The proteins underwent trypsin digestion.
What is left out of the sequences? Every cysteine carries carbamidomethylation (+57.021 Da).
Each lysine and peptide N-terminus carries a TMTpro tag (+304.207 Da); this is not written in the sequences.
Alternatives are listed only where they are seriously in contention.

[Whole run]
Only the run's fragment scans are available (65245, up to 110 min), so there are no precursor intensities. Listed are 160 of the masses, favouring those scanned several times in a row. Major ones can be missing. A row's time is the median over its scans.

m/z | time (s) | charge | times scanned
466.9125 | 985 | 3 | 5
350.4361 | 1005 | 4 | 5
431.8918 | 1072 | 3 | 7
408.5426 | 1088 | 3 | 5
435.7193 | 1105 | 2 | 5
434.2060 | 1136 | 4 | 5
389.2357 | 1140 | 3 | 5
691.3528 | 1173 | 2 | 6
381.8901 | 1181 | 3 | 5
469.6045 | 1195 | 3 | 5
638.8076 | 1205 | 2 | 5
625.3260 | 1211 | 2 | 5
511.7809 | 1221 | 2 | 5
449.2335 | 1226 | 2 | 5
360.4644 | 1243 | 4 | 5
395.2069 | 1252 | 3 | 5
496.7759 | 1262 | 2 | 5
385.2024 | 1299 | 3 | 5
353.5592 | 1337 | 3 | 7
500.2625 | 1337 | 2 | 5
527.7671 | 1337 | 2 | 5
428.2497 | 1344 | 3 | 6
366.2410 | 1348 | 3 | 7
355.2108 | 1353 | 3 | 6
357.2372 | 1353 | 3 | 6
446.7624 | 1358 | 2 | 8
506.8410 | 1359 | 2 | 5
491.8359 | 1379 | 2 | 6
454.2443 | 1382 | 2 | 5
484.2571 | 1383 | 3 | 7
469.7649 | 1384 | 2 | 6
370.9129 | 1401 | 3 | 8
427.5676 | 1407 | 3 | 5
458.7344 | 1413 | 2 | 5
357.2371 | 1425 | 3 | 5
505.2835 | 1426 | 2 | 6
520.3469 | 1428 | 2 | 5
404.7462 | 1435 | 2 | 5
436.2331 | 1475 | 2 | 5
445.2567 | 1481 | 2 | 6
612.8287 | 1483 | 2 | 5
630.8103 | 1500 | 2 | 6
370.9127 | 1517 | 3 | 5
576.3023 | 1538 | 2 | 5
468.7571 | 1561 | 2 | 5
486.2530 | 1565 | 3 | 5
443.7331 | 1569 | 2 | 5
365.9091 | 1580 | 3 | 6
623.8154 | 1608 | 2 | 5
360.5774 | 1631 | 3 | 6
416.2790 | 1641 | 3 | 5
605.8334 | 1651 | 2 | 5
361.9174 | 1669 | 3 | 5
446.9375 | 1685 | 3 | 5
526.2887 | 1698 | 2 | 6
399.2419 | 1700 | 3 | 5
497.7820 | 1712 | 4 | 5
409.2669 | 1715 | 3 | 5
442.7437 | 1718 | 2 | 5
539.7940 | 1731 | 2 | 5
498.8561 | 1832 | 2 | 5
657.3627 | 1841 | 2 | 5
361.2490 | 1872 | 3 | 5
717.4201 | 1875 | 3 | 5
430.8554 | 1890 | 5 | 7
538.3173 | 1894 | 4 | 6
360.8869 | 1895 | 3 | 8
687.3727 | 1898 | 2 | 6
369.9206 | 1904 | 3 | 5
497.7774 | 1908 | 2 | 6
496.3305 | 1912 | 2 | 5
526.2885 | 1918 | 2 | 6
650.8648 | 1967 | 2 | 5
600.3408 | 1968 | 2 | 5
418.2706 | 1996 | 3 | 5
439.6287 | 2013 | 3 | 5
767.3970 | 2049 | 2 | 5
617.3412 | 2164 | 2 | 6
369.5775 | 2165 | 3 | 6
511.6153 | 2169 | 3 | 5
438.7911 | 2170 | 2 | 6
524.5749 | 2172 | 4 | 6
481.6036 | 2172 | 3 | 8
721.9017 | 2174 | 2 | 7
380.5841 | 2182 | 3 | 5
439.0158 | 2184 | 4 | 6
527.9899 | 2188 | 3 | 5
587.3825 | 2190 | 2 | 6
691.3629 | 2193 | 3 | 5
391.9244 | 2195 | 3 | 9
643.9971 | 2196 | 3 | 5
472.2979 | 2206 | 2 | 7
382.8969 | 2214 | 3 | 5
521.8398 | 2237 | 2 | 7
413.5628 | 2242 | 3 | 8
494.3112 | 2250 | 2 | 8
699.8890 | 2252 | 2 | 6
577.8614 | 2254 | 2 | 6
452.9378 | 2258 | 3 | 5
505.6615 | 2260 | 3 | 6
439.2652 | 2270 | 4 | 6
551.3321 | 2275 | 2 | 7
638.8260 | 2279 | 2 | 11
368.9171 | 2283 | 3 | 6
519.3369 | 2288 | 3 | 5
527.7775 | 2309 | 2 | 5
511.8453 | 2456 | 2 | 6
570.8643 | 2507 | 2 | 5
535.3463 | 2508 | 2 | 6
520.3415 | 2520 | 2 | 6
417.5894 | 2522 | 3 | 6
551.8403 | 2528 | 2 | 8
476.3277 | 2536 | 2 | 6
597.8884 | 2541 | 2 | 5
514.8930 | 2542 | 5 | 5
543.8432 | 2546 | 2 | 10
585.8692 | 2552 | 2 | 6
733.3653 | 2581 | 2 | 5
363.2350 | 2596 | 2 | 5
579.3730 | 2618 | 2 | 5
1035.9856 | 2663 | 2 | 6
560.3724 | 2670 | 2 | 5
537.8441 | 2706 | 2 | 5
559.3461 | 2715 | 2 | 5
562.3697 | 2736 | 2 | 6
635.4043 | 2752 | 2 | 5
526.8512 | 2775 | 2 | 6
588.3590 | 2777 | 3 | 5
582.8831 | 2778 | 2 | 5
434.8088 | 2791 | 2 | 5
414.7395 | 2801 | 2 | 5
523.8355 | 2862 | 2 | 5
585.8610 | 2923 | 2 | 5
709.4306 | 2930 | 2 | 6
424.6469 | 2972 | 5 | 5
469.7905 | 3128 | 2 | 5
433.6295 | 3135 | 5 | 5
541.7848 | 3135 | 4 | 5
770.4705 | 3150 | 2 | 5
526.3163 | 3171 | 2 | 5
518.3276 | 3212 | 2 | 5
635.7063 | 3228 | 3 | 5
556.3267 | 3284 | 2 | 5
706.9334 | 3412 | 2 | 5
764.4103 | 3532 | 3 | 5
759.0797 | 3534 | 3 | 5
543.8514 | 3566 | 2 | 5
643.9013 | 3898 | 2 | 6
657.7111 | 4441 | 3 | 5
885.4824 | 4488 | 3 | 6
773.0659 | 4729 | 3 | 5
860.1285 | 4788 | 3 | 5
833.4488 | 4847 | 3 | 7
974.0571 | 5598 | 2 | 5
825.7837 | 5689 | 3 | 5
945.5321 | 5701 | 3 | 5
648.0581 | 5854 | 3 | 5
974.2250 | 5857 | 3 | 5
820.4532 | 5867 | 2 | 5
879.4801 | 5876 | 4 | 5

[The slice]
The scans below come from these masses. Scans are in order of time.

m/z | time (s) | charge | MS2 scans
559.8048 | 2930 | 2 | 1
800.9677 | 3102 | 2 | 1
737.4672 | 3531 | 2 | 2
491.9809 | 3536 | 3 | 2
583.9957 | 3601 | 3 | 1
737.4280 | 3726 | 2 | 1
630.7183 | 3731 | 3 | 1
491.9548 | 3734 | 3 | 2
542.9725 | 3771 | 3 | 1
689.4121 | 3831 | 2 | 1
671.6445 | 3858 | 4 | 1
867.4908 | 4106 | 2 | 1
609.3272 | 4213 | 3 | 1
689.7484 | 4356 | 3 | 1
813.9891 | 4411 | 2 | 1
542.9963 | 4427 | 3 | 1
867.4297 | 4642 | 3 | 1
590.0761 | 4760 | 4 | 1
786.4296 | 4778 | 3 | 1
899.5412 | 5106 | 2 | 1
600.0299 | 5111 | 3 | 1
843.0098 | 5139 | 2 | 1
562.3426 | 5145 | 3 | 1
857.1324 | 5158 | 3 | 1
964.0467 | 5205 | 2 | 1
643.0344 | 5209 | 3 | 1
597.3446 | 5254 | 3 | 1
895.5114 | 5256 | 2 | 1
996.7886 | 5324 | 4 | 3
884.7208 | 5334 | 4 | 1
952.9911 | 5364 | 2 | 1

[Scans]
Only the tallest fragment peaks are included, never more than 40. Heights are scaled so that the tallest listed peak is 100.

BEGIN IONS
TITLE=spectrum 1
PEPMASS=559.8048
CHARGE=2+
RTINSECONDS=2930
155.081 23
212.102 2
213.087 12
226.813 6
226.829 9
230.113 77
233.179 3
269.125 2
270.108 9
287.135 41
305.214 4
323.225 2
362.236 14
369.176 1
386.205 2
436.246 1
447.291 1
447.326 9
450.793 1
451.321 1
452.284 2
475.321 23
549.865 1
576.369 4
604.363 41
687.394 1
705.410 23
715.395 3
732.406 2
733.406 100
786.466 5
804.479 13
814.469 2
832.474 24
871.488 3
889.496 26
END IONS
Candidate: GIEEVGPN
Match probability: 99%
Close rivals: none in contention
Matched peaks: int GP (155.081) | y2-H2O (212.102) | y2-NH3 (213.087) | y2 (230.113) | y3-H2O (269.125) | y3-NH3 (270.108) | y3 (287.135) | tag ion (305.214) | b1 (362.236) | y4-NH3 (369.176) | y4 (386.205) | a2 (447.326) | b2 (475.321) | a3 (576.369) | b3 (604.363) | a4 (705.410) | b4-H2O (715.395) | b4 (733.406) | a5 (804.479) | b5-H2O (814.469) | b5 (832.474) | b6-H2O (871.488) | b6 (889.496)

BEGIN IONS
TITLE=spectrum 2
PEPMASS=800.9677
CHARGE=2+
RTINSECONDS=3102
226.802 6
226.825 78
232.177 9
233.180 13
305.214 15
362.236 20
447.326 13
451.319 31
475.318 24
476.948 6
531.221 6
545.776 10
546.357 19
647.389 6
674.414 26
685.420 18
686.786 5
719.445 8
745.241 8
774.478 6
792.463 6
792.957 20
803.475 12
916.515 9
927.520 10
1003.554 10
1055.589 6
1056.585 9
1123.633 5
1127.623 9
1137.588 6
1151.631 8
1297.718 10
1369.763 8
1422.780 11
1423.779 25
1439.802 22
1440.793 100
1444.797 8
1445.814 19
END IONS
Candidate: GIAQQNSFK
Match probability: 99%
Close rivals: none in contention
Matched peaks: tag ion (305.214) | b1 (362.236) | a2 (447.326) | y1 (451.319) | b2 (475.318) | b3 (546.357) | b4 (674.414) | y3 (685.420) | b6 (916.515) | y5 (927.520) | b7 (1003.554) | y6 (1055.589)

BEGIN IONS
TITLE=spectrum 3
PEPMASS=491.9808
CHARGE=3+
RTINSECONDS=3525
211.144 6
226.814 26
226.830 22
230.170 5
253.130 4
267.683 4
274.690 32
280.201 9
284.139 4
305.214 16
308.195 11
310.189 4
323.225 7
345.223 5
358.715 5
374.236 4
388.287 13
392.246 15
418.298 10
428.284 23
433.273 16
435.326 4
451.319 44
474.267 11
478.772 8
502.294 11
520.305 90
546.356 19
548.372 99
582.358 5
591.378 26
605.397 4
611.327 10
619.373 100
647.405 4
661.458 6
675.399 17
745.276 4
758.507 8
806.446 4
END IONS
Candidate: SQVPPLPK
Match probability: 99%
Close rivals: none in contention
Matched peaks: int PL (211.144) | y2(2+) (274.690) | tag ion (305.214) | int PPL (308.195) | b1 (392.246) | y5(2+) (428.284) | y1 (451.319) | b2-H2O (502.294) | b2 (520.305) | y2 (548.372) | a3 (591.378) | b3 (619.373) | y3 (661.458) | y4 (758.507)

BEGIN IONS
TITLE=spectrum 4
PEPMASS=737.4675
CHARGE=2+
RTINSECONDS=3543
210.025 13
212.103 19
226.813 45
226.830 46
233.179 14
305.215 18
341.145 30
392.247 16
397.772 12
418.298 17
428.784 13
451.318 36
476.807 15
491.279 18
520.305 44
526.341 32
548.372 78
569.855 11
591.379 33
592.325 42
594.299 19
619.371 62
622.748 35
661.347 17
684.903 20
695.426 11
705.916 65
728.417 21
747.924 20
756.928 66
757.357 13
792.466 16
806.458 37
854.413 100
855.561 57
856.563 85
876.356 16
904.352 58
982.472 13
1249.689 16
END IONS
The same neutral mass as scan 3, at another charge and at about the same time. Recurring here: scan 3's b1, b2, b3, y1 and y2.
Candidate: SQVPPLPK
Match probability: 99%
Close rivals: none in contention
Matched peaks: tag ion (305.215) | b1 (392.247) | y1 (451.318) | b2 (520.305) | y2 (548.372) | a3 (591.379) | b3 (619.371) | y5 (855.561)
Likely also present: GKGTVSTESGVLNQQPYGFNTR, 4+, precursor 737.90. Ions: y5 (594.299) | y6 (757.357) | y7 (854.413) | y8 (982.472)

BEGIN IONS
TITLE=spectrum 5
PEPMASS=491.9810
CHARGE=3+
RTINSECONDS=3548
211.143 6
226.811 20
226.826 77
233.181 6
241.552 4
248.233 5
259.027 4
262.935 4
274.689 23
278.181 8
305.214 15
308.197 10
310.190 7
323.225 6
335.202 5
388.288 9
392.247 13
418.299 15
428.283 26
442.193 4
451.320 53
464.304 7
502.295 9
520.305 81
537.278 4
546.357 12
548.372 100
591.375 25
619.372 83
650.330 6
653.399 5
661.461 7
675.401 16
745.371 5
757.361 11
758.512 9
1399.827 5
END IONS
The same precursor as scan 3 and at about the same time. Shared peaks include that scan's b2, b3, y1, y2, y2(2+), y3, y4 and y5(2+).
Candidate: SQVPPLPK
Match probability: 99%
Close rivals: none in contention
Matched peaks: int PL (211.143) | y2(2+) (274.689) | tag ion (305.214) | int PPL (308.197) | b1 (392.247) | y5(2+) (428.283) | y1 (451.320) | b2-H2O (502.295) | b2 (520.305) | y2 (548.372) | a3 (591.375) | b3 (619.372) | y3 (661.461) | y4 (758.512)

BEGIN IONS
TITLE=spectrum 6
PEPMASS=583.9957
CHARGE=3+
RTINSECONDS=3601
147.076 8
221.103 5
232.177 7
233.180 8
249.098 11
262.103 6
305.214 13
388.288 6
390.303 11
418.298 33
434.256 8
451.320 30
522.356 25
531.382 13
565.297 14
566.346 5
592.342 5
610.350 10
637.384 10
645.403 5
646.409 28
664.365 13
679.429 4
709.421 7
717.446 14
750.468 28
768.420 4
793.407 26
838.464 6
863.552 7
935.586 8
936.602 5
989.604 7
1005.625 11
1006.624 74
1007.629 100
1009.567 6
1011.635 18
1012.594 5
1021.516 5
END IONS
Candidate: FASVETVNM[+15.9949]K
Match probability: 90%
Close rivals: none in contention
Matched peaks: tag ion (305.214) | y1 (451.320) | b3-H2O (592.342) | b3 (610.350) | b4 (709.421) | b5 (838.464)

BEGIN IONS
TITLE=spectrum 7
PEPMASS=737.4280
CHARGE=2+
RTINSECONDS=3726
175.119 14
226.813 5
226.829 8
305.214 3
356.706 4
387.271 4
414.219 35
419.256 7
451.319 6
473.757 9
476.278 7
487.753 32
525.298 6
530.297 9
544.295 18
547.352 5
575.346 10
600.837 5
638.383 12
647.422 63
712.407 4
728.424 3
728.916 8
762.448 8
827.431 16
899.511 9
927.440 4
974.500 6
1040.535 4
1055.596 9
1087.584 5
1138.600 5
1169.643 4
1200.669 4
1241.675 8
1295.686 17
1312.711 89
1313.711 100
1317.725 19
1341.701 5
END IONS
Candidate: NGVHDFILVR
Match probability: 99%
Close rivals: none in contention
Matched peaks: y1 (175.119) | tag ion (305.214) | y3 (387.271) | b5(2+) (414.219) | b1 (419.256) | b2 (476.278) | b6(2+) (487.753) | b7(2+) (544.295) | a3 (547.352) | b3 (575.346) | b8(2+) (600.837) | y5 (647.422) | b4 (712.407) | precursor-H2O(2+) (728.424) | precursor-NH3(2+) (728.916) | y6 (762.448) | b5 (827.431) | y7 (899.511) | b6 (974.500) | y9 (1055.596) | b7 (1087.584) | b8 (1200.669)

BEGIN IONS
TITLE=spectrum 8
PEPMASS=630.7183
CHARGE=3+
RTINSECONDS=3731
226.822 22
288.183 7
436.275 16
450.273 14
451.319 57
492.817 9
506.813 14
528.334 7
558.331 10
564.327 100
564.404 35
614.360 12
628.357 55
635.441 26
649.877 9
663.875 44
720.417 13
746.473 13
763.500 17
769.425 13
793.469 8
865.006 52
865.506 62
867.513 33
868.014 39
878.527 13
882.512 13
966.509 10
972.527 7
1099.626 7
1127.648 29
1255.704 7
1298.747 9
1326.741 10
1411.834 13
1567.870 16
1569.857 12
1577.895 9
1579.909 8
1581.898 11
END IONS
Candidate: RNPGGLLDQAIK
Match probability: 99%
Close rivals: none in contention
Matched peaks: b2(2+) (288.183) | b6(2+) (450.273) | y1 (451.319) | b7(2+) (506.813) | b2-NH3 (558.331) | b8(2+) (564.327) | y2 (564.404) | b9(2+) (628.357) | y3 (635.441) | b10(2+) (663.875) | b11(2+) (720.417) | y4-NH3 (746.473) | y4 (763.500) | b5-NH3 (769.425) | y5 (878.527) | b6-NH3 (882.512) | b8 (1127.648) | b9 (1255.704) | a10 (1298.747) | b10 (1326.741)

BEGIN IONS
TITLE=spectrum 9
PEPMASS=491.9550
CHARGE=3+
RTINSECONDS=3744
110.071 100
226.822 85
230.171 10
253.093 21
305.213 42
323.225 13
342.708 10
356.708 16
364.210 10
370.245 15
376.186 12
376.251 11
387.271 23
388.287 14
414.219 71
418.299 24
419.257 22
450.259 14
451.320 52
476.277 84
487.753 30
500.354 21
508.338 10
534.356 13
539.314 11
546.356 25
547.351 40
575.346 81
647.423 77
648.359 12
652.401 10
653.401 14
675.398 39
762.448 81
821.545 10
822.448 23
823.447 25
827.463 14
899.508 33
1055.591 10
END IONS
Same neutral mass as scan 7, at another charge and at about the same time. The peaks in common include scan 7's b3, b5(2+), b6(2+), y3, y5, y6, y7 and y9.
Candidate: NGVHDFILVR
Match probability: 99%
Close rivals: none in contention
Matched peaks: imm. H (110.071) | int HD (253.093) | tag ion (305.213) | b4(2+) (356.708) | y3-NH3 (370.245) | int DFI (376.186) | y3 (387.271) | b5(2+) (414.219) | b1 (419.257) | y7(2+) (450.259) | b2 (476.277) | b6(2+) (487.753) | y4 (500.354) | a3 (547.351) | b3 (575.346) | y5 (647.423) | y6 (762.448) | y7 (899.508) | y9 (1055.591)

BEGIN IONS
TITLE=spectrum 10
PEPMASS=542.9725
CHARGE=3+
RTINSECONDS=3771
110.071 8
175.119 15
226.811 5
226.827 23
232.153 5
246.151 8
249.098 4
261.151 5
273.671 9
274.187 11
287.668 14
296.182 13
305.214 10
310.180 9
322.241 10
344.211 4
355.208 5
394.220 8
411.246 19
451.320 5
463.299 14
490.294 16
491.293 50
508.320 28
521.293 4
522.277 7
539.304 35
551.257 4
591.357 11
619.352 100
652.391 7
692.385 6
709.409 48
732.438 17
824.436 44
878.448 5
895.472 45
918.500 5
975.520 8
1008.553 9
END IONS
Candidate: WQIAN[+0.9840]GIQHVR
Match probability: 99%
Close rivals: none in contention
Matched peaks: imm. H (110.071) | y1 (175.119) | y2 (274.187) | tag ion (305.214) | y6(2+) (355.208) | y3-NH3 (394.220) | y3 (411.246) | a1 (463.299) | b1 (491.293) | y4-H2O (521.293) | y4-NH3 (522.277) | y4 (539.304) | a2 (591.357) | b2 (619.352) | y5 (652.391) | y6-NH3 (692.385) | y6 (709.409) | b3 (732.438) | y7 (824.436) | y8-NH3 (878.448) | y8 (895.472) | b5 (918.500) | b6 (975.520) | y9 (1008.553)

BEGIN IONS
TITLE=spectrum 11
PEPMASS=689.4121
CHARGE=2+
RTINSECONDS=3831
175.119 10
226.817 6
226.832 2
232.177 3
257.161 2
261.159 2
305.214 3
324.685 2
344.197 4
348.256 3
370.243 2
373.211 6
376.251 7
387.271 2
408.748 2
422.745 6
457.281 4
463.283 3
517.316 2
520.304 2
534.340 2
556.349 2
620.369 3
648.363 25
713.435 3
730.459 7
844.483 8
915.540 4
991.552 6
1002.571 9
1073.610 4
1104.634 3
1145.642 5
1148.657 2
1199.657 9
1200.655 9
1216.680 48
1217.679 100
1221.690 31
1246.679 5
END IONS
Candidate: ASGQPVFLVR
Match probability: 99%
Close rivals: none in contention
Matched peaks: y1 (175.119) | y2-NH3 (257.161) | tag ion (305.214) | int PVF (344.197) | a1 (348.256) | y3-NH3 (370.243) | b1 (376.251) | y3 (387.271) | int PVFL (457.281) | b2 (463.283) | y4-NH3 (517.316) | b3 (520.304) | y4 (534.340) | int PVFLV (556.349) | a4 (620.369) | b4 (648.363) | y6-NH3 (713.435) | y6 (730.459) | b6 (844.483) | y8 (915.540) | b7 (991.552) | y9 (1002.571) | b8 (1104.634)

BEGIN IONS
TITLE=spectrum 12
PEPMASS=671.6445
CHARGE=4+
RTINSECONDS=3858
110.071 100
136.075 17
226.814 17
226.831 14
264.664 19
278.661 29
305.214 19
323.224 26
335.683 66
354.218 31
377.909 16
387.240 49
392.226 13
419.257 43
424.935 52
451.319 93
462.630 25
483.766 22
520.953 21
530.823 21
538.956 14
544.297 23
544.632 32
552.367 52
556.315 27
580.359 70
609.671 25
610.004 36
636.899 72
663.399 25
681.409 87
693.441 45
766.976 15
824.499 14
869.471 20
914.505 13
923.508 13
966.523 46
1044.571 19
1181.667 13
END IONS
Candidate: GHKEVLIFGGQEVETK
Match probability: 99%
Close rivals: none in contention
Matched peaks: imm. H (110.071) | tag ion (305.214) | b4(3+) (354.218) | b5(3+) (387.240) | b6(3+) (424.935) | y1 (451.319) | b7(3+) (462.630) | b4(2+) (530.823) | y2 (552.367) | b5(2+) (580.359) | b6(2+) (636.899) | y3-H2O (663.399) | y3 (681.409) | b7(2+) (693.441) | b8(2+) (766.976)

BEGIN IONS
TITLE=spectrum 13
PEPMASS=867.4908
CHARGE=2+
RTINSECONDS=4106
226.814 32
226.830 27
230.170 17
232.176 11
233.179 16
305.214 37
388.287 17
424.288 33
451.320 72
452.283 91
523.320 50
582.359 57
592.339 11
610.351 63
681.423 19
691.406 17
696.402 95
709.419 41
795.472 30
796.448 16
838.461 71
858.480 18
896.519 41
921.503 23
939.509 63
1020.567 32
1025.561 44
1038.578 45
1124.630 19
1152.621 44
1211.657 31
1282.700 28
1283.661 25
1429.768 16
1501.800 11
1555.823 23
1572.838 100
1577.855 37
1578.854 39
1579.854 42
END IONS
Compared with scan 6, the neutral mass is about 16.00 Da lighter. Shared peaks include that scan's b3, b4, b5 and y1.
Candidate: FASVETVNMK
Match probability: 99%
Close rivals: none in contention
Matched peaks: tag ion (305.214) | a1 (424.288) | y1 (451.320) | b1 (452.283) | b2 (523.320) | y2 (582.359) | b3-H2O (592.339) | b3 (610.351) | a4 (681.423) | b4-H2O (691.406) | y3 (696.402) | b4 (709.419) | y4 (795.472) | b5 (838.461) | precursor-H2O(2+) (858.480) | y5 (896.519) | b6-H2O (921.503) | b6 (939.509) | b7-H2O (1020.567) | y6 (1025.561) | b7 (1038.578) | y7 (1124.630) | b8 (1152.621) | y8 (1211.657) | y9 (1282.700) | b9 (1283.661)

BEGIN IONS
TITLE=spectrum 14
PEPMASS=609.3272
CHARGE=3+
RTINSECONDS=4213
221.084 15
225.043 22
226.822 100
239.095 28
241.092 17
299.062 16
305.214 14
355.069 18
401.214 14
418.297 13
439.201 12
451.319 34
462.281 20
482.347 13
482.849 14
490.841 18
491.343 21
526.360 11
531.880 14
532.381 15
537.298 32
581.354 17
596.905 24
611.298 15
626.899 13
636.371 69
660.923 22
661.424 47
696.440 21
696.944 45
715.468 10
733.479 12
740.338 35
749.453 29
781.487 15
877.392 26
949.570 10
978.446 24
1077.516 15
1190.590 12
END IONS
Candidate: TMVIVTHEMSFAR
Match probability: 99%
Close rivals: none in contention
Matched peaks: tag ion (305.214) | y7(2+) (439.201) | b2 (537.298) | y5 (611.298) | b3 (636.371) | y6 (740.338) | b4 (749.453) | y7 (877.392) | b6 (949.570) | y8 (978.446) | y9 (1077.516) | y10 (1190.590)

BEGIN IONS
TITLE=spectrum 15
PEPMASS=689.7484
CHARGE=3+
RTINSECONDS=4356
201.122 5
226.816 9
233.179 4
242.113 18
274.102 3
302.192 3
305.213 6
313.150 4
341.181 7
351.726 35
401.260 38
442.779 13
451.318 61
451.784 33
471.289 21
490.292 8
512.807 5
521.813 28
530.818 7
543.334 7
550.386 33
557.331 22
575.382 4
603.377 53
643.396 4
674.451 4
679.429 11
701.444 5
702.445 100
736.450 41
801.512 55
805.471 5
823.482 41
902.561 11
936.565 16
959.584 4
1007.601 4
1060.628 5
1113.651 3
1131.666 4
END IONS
Candidate: GAGLVVTGTALSGEVK
Match probability: 99%
Close rivals: none in contention
Matched peaks: int VT (201.122) | int SGE (274.102) | tag ion (305.213) | y1 (451.318) | b3 (490.292) | y2 (550.386) | a4 (575.382) | b4 (603.377) | a5 (674.451) | y3 (679.429) | b5 (702.445) | y4 (736.450) | b6 (801.512) | y5-H2O (805.471) | y5 (823.482) | b7 (902.561) | y6 (936.565) | b8 (959.584) | y7 (1007.601) | b9 (1060.628) | b10-H2O (1113.651) | b10 (1131.666)

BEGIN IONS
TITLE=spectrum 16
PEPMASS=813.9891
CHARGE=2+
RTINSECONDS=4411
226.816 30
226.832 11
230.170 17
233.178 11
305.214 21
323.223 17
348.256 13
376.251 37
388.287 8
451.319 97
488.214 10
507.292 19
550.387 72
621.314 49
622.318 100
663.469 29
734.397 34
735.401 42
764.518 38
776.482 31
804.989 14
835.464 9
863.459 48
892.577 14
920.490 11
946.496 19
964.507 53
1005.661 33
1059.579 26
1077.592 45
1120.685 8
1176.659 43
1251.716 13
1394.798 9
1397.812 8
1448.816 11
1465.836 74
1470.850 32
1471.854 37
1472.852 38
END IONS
Candidate: AMDLQTIVK
Match probability: 99%
Close rivals: none in contention
Matched peaks: tag ion (305.214) | a1 (348.256) | b1 (376.251) | y1 (451.319) | int MDLQ (488.214) | b2 (507.292) | y2 (550.387) | b3 (622.318) | y3 (663.469) | b4 (735.401) | y4 (764.518) | precursor-H2O(2+) (804.989) | a5 (835.464) | b5 (863.459) | y5 (892.577) | b6-H2O (946.496) | b6 (964.507) | y6 (1005.661) | b7-H2O (1059.579) | b7 (1077.592) | y7 (1120.685) | b8 (1176.659) | y8 (1251.716)

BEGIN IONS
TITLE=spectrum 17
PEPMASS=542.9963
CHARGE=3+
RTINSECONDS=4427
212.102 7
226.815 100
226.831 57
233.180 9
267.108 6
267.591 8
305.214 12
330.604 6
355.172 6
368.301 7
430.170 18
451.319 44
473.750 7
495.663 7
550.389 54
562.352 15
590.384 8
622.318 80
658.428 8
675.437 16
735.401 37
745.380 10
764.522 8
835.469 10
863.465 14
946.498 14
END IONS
Same neutral mass as scan 16, at another charge and at about the same time. Recurring here: that scan's b3, b4, b5, y1, y2 and y4.
Candidate: AMDLQTIVK
Match probability: 99%
Close rivals: none in contention
Matched peaks: tag ion (305.214) | y1 (451.319) | y2 (550.389) | b3 (622.318) | b4 (735.401) | y4 (764.522) | a5 (835.469) | b5 (863.465) | b6-H2O (946.498)

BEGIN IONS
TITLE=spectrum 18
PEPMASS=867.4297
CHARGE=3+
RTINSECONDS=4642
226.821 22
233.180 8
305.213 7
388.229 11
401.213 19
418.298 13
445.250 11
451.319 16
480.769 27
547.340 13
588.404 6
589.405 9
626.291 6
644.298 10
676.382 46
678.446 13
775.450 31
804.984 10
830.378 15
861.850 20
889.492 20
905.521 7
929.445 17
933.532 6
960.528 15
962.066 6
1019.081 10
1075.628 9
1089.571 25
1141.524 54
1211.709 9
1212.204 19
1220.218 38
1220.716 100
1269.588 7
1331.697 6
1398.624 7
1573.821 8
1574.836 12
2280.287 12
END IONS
Candidate: LEEVNAELEQPDVWNEPER
Match probability: 99%
Close rivals: none in contention
Matched peaks: tag ion (305.213) | y3 (401.213) | b1 (418.298) | b2 (547.340) | y5-H2O (626.291) | y5 (644.298) | b3 (676.382) | b4 (775.450) | y6 (830.378) | b5 (889.492) | y7 (929.445) | b6 (960.528) | b7 (1089.571) | y9 (1141.524) | y10 (1269.588) | b9 (1331.697) | y11 (1398.624)

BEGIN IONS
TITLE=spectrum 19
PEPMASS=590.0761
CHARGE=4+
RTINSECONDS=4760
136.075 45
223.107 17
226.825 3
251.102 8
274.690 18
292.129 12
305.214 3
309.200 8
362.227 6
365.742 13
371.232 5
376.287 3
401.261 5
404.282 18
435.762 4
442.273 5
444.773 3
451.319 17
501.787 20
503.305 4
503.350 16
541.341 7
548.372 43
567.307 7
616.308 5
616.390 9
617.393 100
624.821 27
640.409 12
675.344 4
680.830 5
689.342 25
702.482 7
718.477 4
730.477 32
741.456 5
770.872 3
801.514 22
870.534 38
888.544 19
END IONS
Candidate: HVVTFNMDEYVGLPK
Match probability: 99%
Close rivals: none in contention
Matched peaks: imm. Y (136.075) | y2(2+) (274.690) | tag ion (305.214) | b4-H2O(2+) (362.227) | b4(2+) (371.232) | b5-H2O(2+) (435.762) | b1 (442.273) | y1 (451.319) | b6(2+) (501.787) | b2 (541.341) | y2 (548.372) | b7(2+) (567.307) | b8-NH3(2+) (616.308) | b8(2+) (624.821) | b3 (640.409) | b9-NH3(2+) (680.830) | b9(2+) (689.342) | y4 (718.477) | b4 (741.456) | b10(2+) (770.872)

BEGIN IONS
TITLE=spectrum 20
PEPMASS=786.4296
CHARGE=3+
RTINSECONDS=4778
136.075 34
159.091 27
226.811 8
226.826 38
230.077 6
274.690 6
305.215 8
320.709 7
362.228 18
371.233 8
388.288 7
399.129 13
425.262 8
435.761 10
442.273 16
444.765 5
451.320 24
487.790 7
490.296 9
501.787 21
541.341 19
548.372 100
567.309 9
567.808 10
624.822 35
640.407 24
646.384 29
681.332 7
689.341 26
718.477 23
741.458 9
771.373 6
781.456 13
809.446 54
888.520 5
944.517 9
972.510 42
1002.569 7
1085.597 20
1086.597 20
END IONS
Same neutral mass as scan 19, at another charge and at about the same time. Shared peaks include that scan's b6(2+), b7(2+), b8(2+), b9(2+), y1, y2, y2(2+) and y4.
Candidate: HVVTFNMDEYVGLPK
Match probability: 99%
Close rivals: none in contention
Matched peaks: imm. Y (136.075) | y2(2+) (274.690) | tag ion (305.215) | b3(2+) (320.709) | b4-H2O(2+) (362.228) | b4(2+) (371.233) | b5-H2O(2+) (435.761) | b1 (442.273) | b5(2+) (444.765) | y1 (451.320) | b6(2+) (501.787) | b2 (541.341) | y2 (548.372) | b7(2+) (567.309) | b7(2+) 13C (567.808) | b8(2+) (624.822) | b3 (640.407) | b9(2+) (689.341) | y4 (718.477) | b4 (741.458) | b5 (888.520) | b6 (1002.569)

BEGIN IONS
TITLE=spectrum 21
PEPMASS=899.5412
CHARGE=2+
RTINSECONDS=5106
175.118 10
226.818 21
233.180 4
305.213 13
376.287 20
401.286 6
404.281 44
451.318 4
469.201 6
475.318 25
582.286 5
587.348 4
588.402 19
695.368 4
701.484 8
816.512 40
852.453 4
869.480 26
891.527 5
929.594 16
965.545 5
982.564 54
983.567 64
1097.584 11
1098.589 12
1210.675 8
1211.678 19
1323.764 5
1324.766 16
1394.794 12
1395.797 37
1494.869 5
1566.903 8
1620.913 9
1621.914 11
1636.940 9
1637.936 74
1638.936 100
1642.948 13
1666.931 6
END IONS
Candidate: VALLDIPANGEIIR
Match probability: 99%
Close rivals: none in contention
Matched peaks: y1 (175.118) | tag ion (305.213) | a1 (376.287) | y3 (401.286) | b1 (404.281) | int PANGE (469.201) | b2 (475.318) | int PANGEI (582.286) | y5 (587.348) | b3 (588.402) | b4 (701.484) | b5 (816.512) | y8-NH3 (852.453) | y8 (869.480) | b6 (929.594) | y9-NH3 (965.545) | y9 (982.564) | y9 13C (983.567) | y10 (1097.584) | y10 13C (1098.589) | y11 (1210.675) | y12 (1323.764) | y13 (1394.794)

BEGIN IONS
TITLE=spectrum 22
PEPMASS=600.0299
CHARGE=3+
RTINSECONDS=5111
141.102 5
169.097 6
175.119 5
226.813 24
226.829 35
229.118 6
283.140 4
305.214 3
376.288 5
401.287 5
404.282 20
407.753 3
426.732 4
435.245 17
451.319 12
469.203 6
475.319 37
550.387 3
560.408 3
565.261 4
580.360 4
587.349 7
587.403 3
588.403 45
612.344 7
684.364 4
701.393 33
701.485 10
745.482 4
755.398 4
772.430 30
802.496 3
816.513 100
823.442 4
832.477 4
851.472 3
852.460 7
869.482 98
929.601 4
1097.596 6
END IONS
Same neutral mass as scan 21, in a different charge state and at about the same time. The peaks in common include that scan's b4, b5, b6, y1, y3, y5, y8 and y10.
Candidate: VALLDIPANGEIIR
Match probability: 99%
Close rivals: none in contention
Matched peaks: int PA-CO (141.102) | int PA (169.097) | y1 (175.119) | int LD (229.118) | int PAN (283.140) | tag ion (305.214) | a1 (376.288) | y3 (401.287) | b1 (404.282) | y8-NH3(2+) (426.732) | y8(2+) (435.245) | int PANGE (469.203) | b2 (475.319) | a3 (560.408) | y5 (587.349) | b3 (588.403) | y6-NH3 (684.364) | y6 (701.393) | b4 (701.485) | y7-NH3 (755.398) | y7 (772.430) | b5 (816.513) | y8-H2O (851.472) | y8-NH3 (852.460) | y8 (869.482) | b6 (929.601) | y10 (1097.596)

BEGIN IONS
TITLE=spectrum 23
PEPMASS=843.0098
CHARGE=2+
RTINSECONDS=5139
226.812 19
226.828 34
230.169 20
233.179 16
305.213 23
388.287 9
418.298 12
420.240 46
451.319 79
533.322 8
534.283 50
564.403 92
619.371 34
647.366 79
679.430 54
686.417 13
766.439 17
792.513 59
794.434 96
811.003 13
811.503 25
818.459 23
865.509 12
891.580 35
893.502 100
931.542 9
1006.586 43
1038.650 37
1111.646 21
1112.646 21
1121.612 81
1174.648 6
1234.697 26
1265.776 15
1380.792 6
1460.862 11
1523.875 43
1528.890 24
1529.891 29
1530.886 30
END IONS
Candidate: DNIFVIDIK
Match probability: 99%
Close rivals: none in contention
Matched peaks: tag ion (305.213) | b1 (420.240) | y1 (451.319) | b2 (534.283) | y2 (564.403) | a3 (619.371) | b3 (647.366) | y3 (679.430) | a4 (766.439) | y4 (792.513) | b4 (794.434) | a5 (865.509) | y5 (891.580) | b5 (893.502) | b6 (1006.586) | y6 (1038.650) | b7 (1121.612) | b8 (1234.697) | y8 (1265.776)
Likely also present: IDIGDLQNLQPGATVPVTLTR, 3+, precursor 842.48. Ions: b2 (533.322) | y6 (686.417) | b5 (818.459) | b6 (931.542) | y11 (1111.646)

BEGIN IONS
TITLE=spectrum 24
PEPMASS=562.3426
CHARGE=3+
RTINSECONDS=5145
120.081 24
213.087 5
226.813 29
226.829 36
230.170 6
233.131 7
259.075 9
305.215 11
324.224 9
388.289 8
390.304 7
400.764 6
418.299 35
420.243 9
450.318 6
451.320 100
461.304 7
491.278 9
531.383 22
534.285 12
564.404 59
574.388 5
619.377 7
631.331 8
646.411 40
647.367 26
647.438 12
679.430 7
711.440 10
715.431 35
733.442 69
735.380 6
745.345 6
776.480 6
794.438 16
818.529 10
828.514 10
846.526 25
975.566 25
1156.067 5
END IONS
The same neutral mass as scan 23, at another charge and at about the same time. Recurring here: that scan's b1, b2, b3, b4, y1, y2 and y3.
Candidate: DNIFVIDIK
Match probability: 99%
Close rivals: none in contention
Matched peaks: imm. F (120.081) | tag ion (305.215) | b1 (420.243) | y1 (451.320) | b2 (534.285) | y2 (564.404) | a3 (619.377) | b3 (647.367) | y3 (679.430) | b4 (794.438)

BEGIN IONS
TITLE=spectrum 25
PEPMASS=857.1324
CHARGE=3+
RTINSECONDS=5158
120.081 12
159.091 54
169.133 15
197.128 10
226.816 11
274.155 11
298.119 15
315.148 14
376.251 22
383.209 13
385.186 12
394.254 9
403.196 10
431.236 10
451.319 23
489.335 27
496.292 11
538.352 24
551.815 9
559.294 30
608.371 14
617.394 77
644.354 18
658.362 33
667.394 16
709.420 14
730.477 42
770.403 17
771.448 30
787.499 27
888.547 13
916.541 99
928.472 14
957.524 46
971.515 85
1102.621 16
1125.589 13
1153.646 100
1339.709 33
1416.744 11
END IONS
Candidate: ALQIGEWQGEPVWLVQQQR
Match probability: 99%
Close rivals: none in contention
Matched peaks: imm. W (159.091) | int PV-CO (169.133) | int PV (197.128) | b1 (376.251) | int PVW (383.209) | y3 (431.236) | b2 (489.335) | int PVWL (496.292) | y4 (559.294) | b3 (617.394) | y5 (658.362) | b4 (730.477) | y6 (771.448) | b5 (787.499) | a6 (888.547) | b6 (916.541) | y7 (957.524) | b7 (1102.621) | y9 (1153.646) | y11 (1339.709) | b10 (1416.744)

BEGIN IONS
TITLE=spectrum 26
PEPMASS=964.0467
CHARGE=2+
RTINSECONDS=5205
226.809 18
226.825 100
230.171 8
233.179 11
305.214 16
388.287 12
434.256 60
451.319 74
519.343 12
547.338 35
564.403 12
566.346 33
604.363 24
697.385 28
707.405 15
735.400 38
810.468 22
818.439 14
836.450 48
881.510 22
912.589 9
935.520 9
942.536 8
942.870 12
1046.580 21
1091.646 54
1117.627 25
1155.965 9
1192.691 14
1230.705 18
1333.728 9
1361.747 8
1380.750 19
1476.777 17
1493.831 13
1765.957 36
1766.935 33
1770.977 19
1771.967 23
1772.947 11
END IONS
Candidate: EIGMTPLALMDK
Match probability: 99%
Close rivals: none in contention
Matched peaks: tag ion (305.214) | b1 (434.256) | y1 (451.319) | a2 (519.343) | b2 (547.338) | y2 (566.346) | b3 (604.363) | y3 (697.385) | a4 (707.405) | b4 (735.400) | y4 (810.468) | b5-H2O (818.439) | b5 (836.450) | y5 (881.510) | b7 (1046.580) | y7 (1091.646) | b8 (1117.627) | y8 (1192.691) | b9 (1230.705) | b10 (1361.747) | y10 (1380.750) | b11 (1476.777) | y11 (1493.831)

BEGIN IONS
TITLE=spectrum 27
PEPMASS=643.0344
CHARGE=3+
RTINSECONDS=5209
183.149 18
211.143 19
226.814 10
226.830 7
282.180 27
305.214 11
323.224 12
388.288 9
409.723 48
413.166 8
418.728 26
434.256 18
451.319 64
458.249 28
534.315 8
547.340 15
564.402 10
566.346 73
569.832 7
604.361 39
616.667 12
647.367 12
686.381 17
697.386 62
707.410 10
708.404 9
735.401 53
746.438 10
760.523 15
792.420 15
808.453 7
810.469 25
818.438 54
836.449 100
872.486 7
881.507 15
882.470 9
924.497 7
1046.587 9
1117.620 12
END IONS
The same neutral mass as scan 26, in a different charge state and at about the same time. Recurring here: scan 26's b5, b7, b8, y1, y2, y3, y4 and y5.
Candidate: EIGMTPLALMDK
Match probability: 99%
Close rivals: none in contention
Matched peaks: int PL-CO (183.149) | int PL (211.143) | int PLA (282.180) | tag ion (305.214) | b1 (434.256) | y1 (451.319) | b2 (547.340) | y2 (566.346) | b3 (604.361) | y3 (697.386) | a4 (707.410) | b4 (735.401) | a5 (808.453) | y4 (810.469) | b5-H2O (818.438) | b5 (836.449) | y5 (881.507) | b7 (1046.587) | b8 (1117.620)

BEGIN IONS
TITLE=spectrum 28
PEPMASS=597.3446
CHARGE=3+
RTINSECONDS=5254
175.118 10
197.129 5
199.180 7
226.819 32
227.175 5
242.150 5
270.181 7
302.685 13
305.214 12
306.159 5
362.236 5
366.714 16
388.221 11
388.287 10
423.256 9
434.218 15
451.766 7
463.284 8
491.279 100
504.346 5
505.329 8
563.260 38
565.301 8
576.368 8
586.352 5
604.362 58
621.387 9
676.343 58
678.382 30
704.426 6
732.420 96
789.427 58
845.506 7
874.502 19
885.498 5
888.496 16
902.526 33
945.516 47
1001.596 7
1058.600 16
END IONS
Candidate: GELQLGVLIEQMR
Match probability: 99%
Close rivals: none in contention
Matched peaks: y1 (175.118) | int LI-CO (199.180) | int LI (227.175) | int LQ (242.150) | int LGV (270.181) | tag ion (305.214) | y2 (306.159) | b1 (362.236) | y3 (434.218) | a2 (463.284) | b2 (491.279) | y4 (563.260) | a3 (576.368) | b3-H2O (586.352) | b3 (604.362) | y5 (676.343) | a4 (704.426) | b4 (732.420) | y6 (789.427) | b5 (845.506) | b6-NH3 (885.498) | y7 (888.496) | b6 (902.526) | y8 (945.516) | b7 (1001.596) | y9 (1058.600)

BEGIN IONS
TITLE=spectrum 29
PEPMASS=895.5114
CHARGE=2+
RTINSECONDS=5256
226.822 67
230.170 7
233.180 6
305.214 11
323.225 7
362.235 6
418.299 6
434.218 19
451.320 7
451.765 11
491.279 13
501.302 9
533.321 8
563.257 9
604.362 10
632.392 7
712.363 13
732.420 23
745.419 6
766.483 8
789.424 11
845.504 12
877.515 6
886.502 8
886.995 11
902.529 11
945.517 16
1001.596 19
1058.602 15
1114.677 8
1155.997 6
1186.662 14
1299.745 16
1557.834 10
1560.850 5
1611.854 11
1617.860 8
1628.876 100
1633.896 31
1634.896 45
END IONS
Same neutral mass as scan 28, at another charge and at about the same time. The peaks in common include scan 28's b5, b6, b7, y3, y4, y6, y8 and y9.
Candidate: GELQLGVLIEQMR
Match probability: 99%
Close rivals: none in contention
Matched peaks: tag ion (305.214) | b1 (362.235) | y3 (434.218) | b2 (491.279) | y4 (563.257) | b3 (604.362) | b4 (732.420) | y6 (789.424) | b5 (845.504) | precursor-H2O(2+) (886.502) | precursor-NH3(2+) (886.995) | b6 (902.529) | y8 (945.517) | b7 (1001.596) | y9 (1058.602) | b8 (1114.677) | y10 (1186.662) | y11 (1299.745)

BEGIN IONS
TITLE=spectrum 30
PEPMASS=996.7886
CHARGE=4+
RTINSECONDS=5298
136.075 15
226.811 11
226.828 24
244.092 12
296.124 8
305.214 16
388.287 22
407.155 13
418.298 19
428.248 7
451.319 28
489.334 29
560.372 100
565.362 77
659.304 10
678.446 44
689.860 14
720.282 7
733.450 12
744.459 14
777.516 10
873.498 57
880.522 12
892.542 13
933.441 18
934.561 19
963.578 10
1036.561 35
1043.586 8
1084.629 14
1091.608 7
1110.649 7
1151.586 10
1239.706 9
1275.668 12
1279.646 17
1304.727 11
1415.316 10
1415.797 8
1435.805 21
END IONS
Candidate: LAAPSEYNQVEYFSNVKPDLFADVINK
Match probability: 90%
Close rivals: none in contention
Matched peaks: imm. Y (136.075) | tag ion (305.214) | int EYN (407.155) | b1 (418.298) | y1 (451.319) | b2 (489.334) | b3 (560.372) | y2 (565.362) | int PDLFAD (659.304) | y3 (678.446) | int SNVK (733.450) | b5 (744.459) | y4 (777.516) | b6 (873.498) | y5 (892.542) | y11(2+) (934.561) | y6 (963.578) | b7 (1036.561) | y14(2+) (1084.629) | y7 (1110.649) | y16(2+) (1239.706) | y10 (1435.805)

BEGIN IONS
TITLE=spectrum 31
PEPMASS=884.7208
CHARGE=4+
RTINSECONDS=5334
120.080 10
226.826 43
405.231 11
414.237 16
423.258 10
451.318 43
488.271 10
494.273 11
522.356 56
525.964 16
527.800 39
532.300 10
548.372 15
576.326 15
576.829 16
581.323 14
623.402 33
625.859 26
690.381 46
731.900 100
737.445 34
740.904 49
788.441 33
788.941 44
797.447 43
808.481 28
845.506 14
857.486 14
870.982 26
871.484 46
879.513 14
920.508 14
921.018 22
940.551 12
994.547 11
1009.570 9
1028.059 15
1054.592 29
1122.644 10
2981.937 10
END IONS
Candidate: QVHASINPVETLFVVDAMTGQDAANTAK
Match probability: 98%
Close rivals: none in contention
Matched peaks: imm. F (120.080) | b5-H2O(2+) (405.231) | b5(2+) (414.237) | y1 (451.318) | y2 (522.356) | b7(2+) (527.800) | b8(2+) (576.326) | b8(2+) 13C (576.829) | y3 (623.402) | b9(2+) (625.859) | b10(2+) (690.381) | b11-H2O(2+) (731.900) | y4 (737.445) | b11(2+) (740.904) | b12-H2O(2+) (788.441) | b12-H2O(2+) 13C (788.941) | b12(2+) (797.447) | y5 (808.481) | b13(2+) (870.982) | b13(2+) 13C (871.484) | y6 (879.513) | b14(2+) (920.508) | b6 (940.551) | y7 (994.547) | b7 (1054.592)

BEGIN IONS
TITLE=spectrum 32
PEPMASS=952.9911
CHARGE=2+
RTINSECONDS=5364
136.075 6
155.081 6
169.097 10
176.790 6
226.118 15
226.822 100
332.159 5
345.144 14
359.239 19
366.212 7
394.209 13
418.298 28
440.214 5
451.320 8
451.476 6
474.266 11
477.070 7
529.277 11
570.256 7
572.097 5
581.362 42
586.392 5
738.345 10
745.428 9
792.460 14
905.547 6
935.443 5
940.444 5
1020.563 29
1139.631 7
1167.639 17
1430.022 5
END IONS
Candidate: IYPNLDFPAGPAYY
Match probability: 99%
Close rivals: none in contention
Matched peaks: imm. Y (136.075) | int PAG (226.118) | int PAY (332.159) | y2 (345.144) | int PAGPA (394.209) | b1 (418.298) | int PNLD (440.214) | y5 (570.256) | b2 (581.362) | y7 (738.345) | b4 (792.460) | b5 (905.547) | b6 (1020.563) | b7 (1167.639)

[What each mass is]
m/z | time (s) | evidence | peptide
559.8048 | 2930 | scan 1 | GIEEVGPN
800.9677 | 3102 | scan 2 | GIAQQNSFK
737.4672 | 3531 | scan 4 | SQVPPLPK
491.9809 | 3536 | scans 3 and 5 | SQVPPLPK
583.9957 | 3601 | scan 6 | FASVETVNM[+15.9949]K
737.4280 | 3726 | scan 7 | NGVHDFILVR
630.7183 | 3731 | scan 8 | RNPGGLLDQAIK
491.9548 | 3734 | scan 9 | NGVHDFILVR
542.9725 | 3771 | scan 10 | WQIAN[+0.9840]GIQHVR
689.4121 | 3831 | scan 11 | ASGQPVFLVR
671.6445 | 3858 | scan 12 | GHKEVLIFGGQEVETK
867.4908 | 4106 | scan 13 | FASVETVNMK
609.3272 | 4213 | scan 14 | TMVIVTHEMSFAR
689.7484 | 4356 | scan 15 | GAGLVVTGTALSGEVK
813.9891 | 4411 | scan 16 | AMDLQTIVK
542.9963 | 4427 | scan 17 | AMDLQTIVK
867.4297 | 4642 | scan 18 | LEEVNAELEQPDVWNEPER
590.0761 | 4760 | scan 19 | HVVTFNMDEYVGLPK
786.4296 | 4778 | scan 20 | HVVTFNMDEYVGLPK
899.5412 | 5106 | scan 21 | VALLDIPANGEIIR
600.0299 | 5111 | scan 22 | VALLDIPANGEIIR
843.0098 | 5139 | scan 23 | DNIFVIDIK
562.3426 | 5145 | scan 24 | DNIFVIDIK
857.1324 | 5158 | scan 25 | ALQIGEWQGEPVWLVQQQR
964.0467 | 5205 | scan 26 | EIGMTPLALMDK
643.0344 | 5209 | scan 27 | EIGMTPLALMDK
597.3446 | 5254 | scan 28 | GELQLGVLIEQMR
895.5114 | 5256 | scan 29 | GELQLGVLIEQMR
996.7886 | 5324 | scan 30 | LAAPSEYNQVEYFSNVKPDLFADVINK
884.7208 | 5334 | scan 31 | QVHASINPVETLFVVDAMTGQDAANTAK
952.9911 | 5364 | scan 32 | IYPNLDFPAGPAYY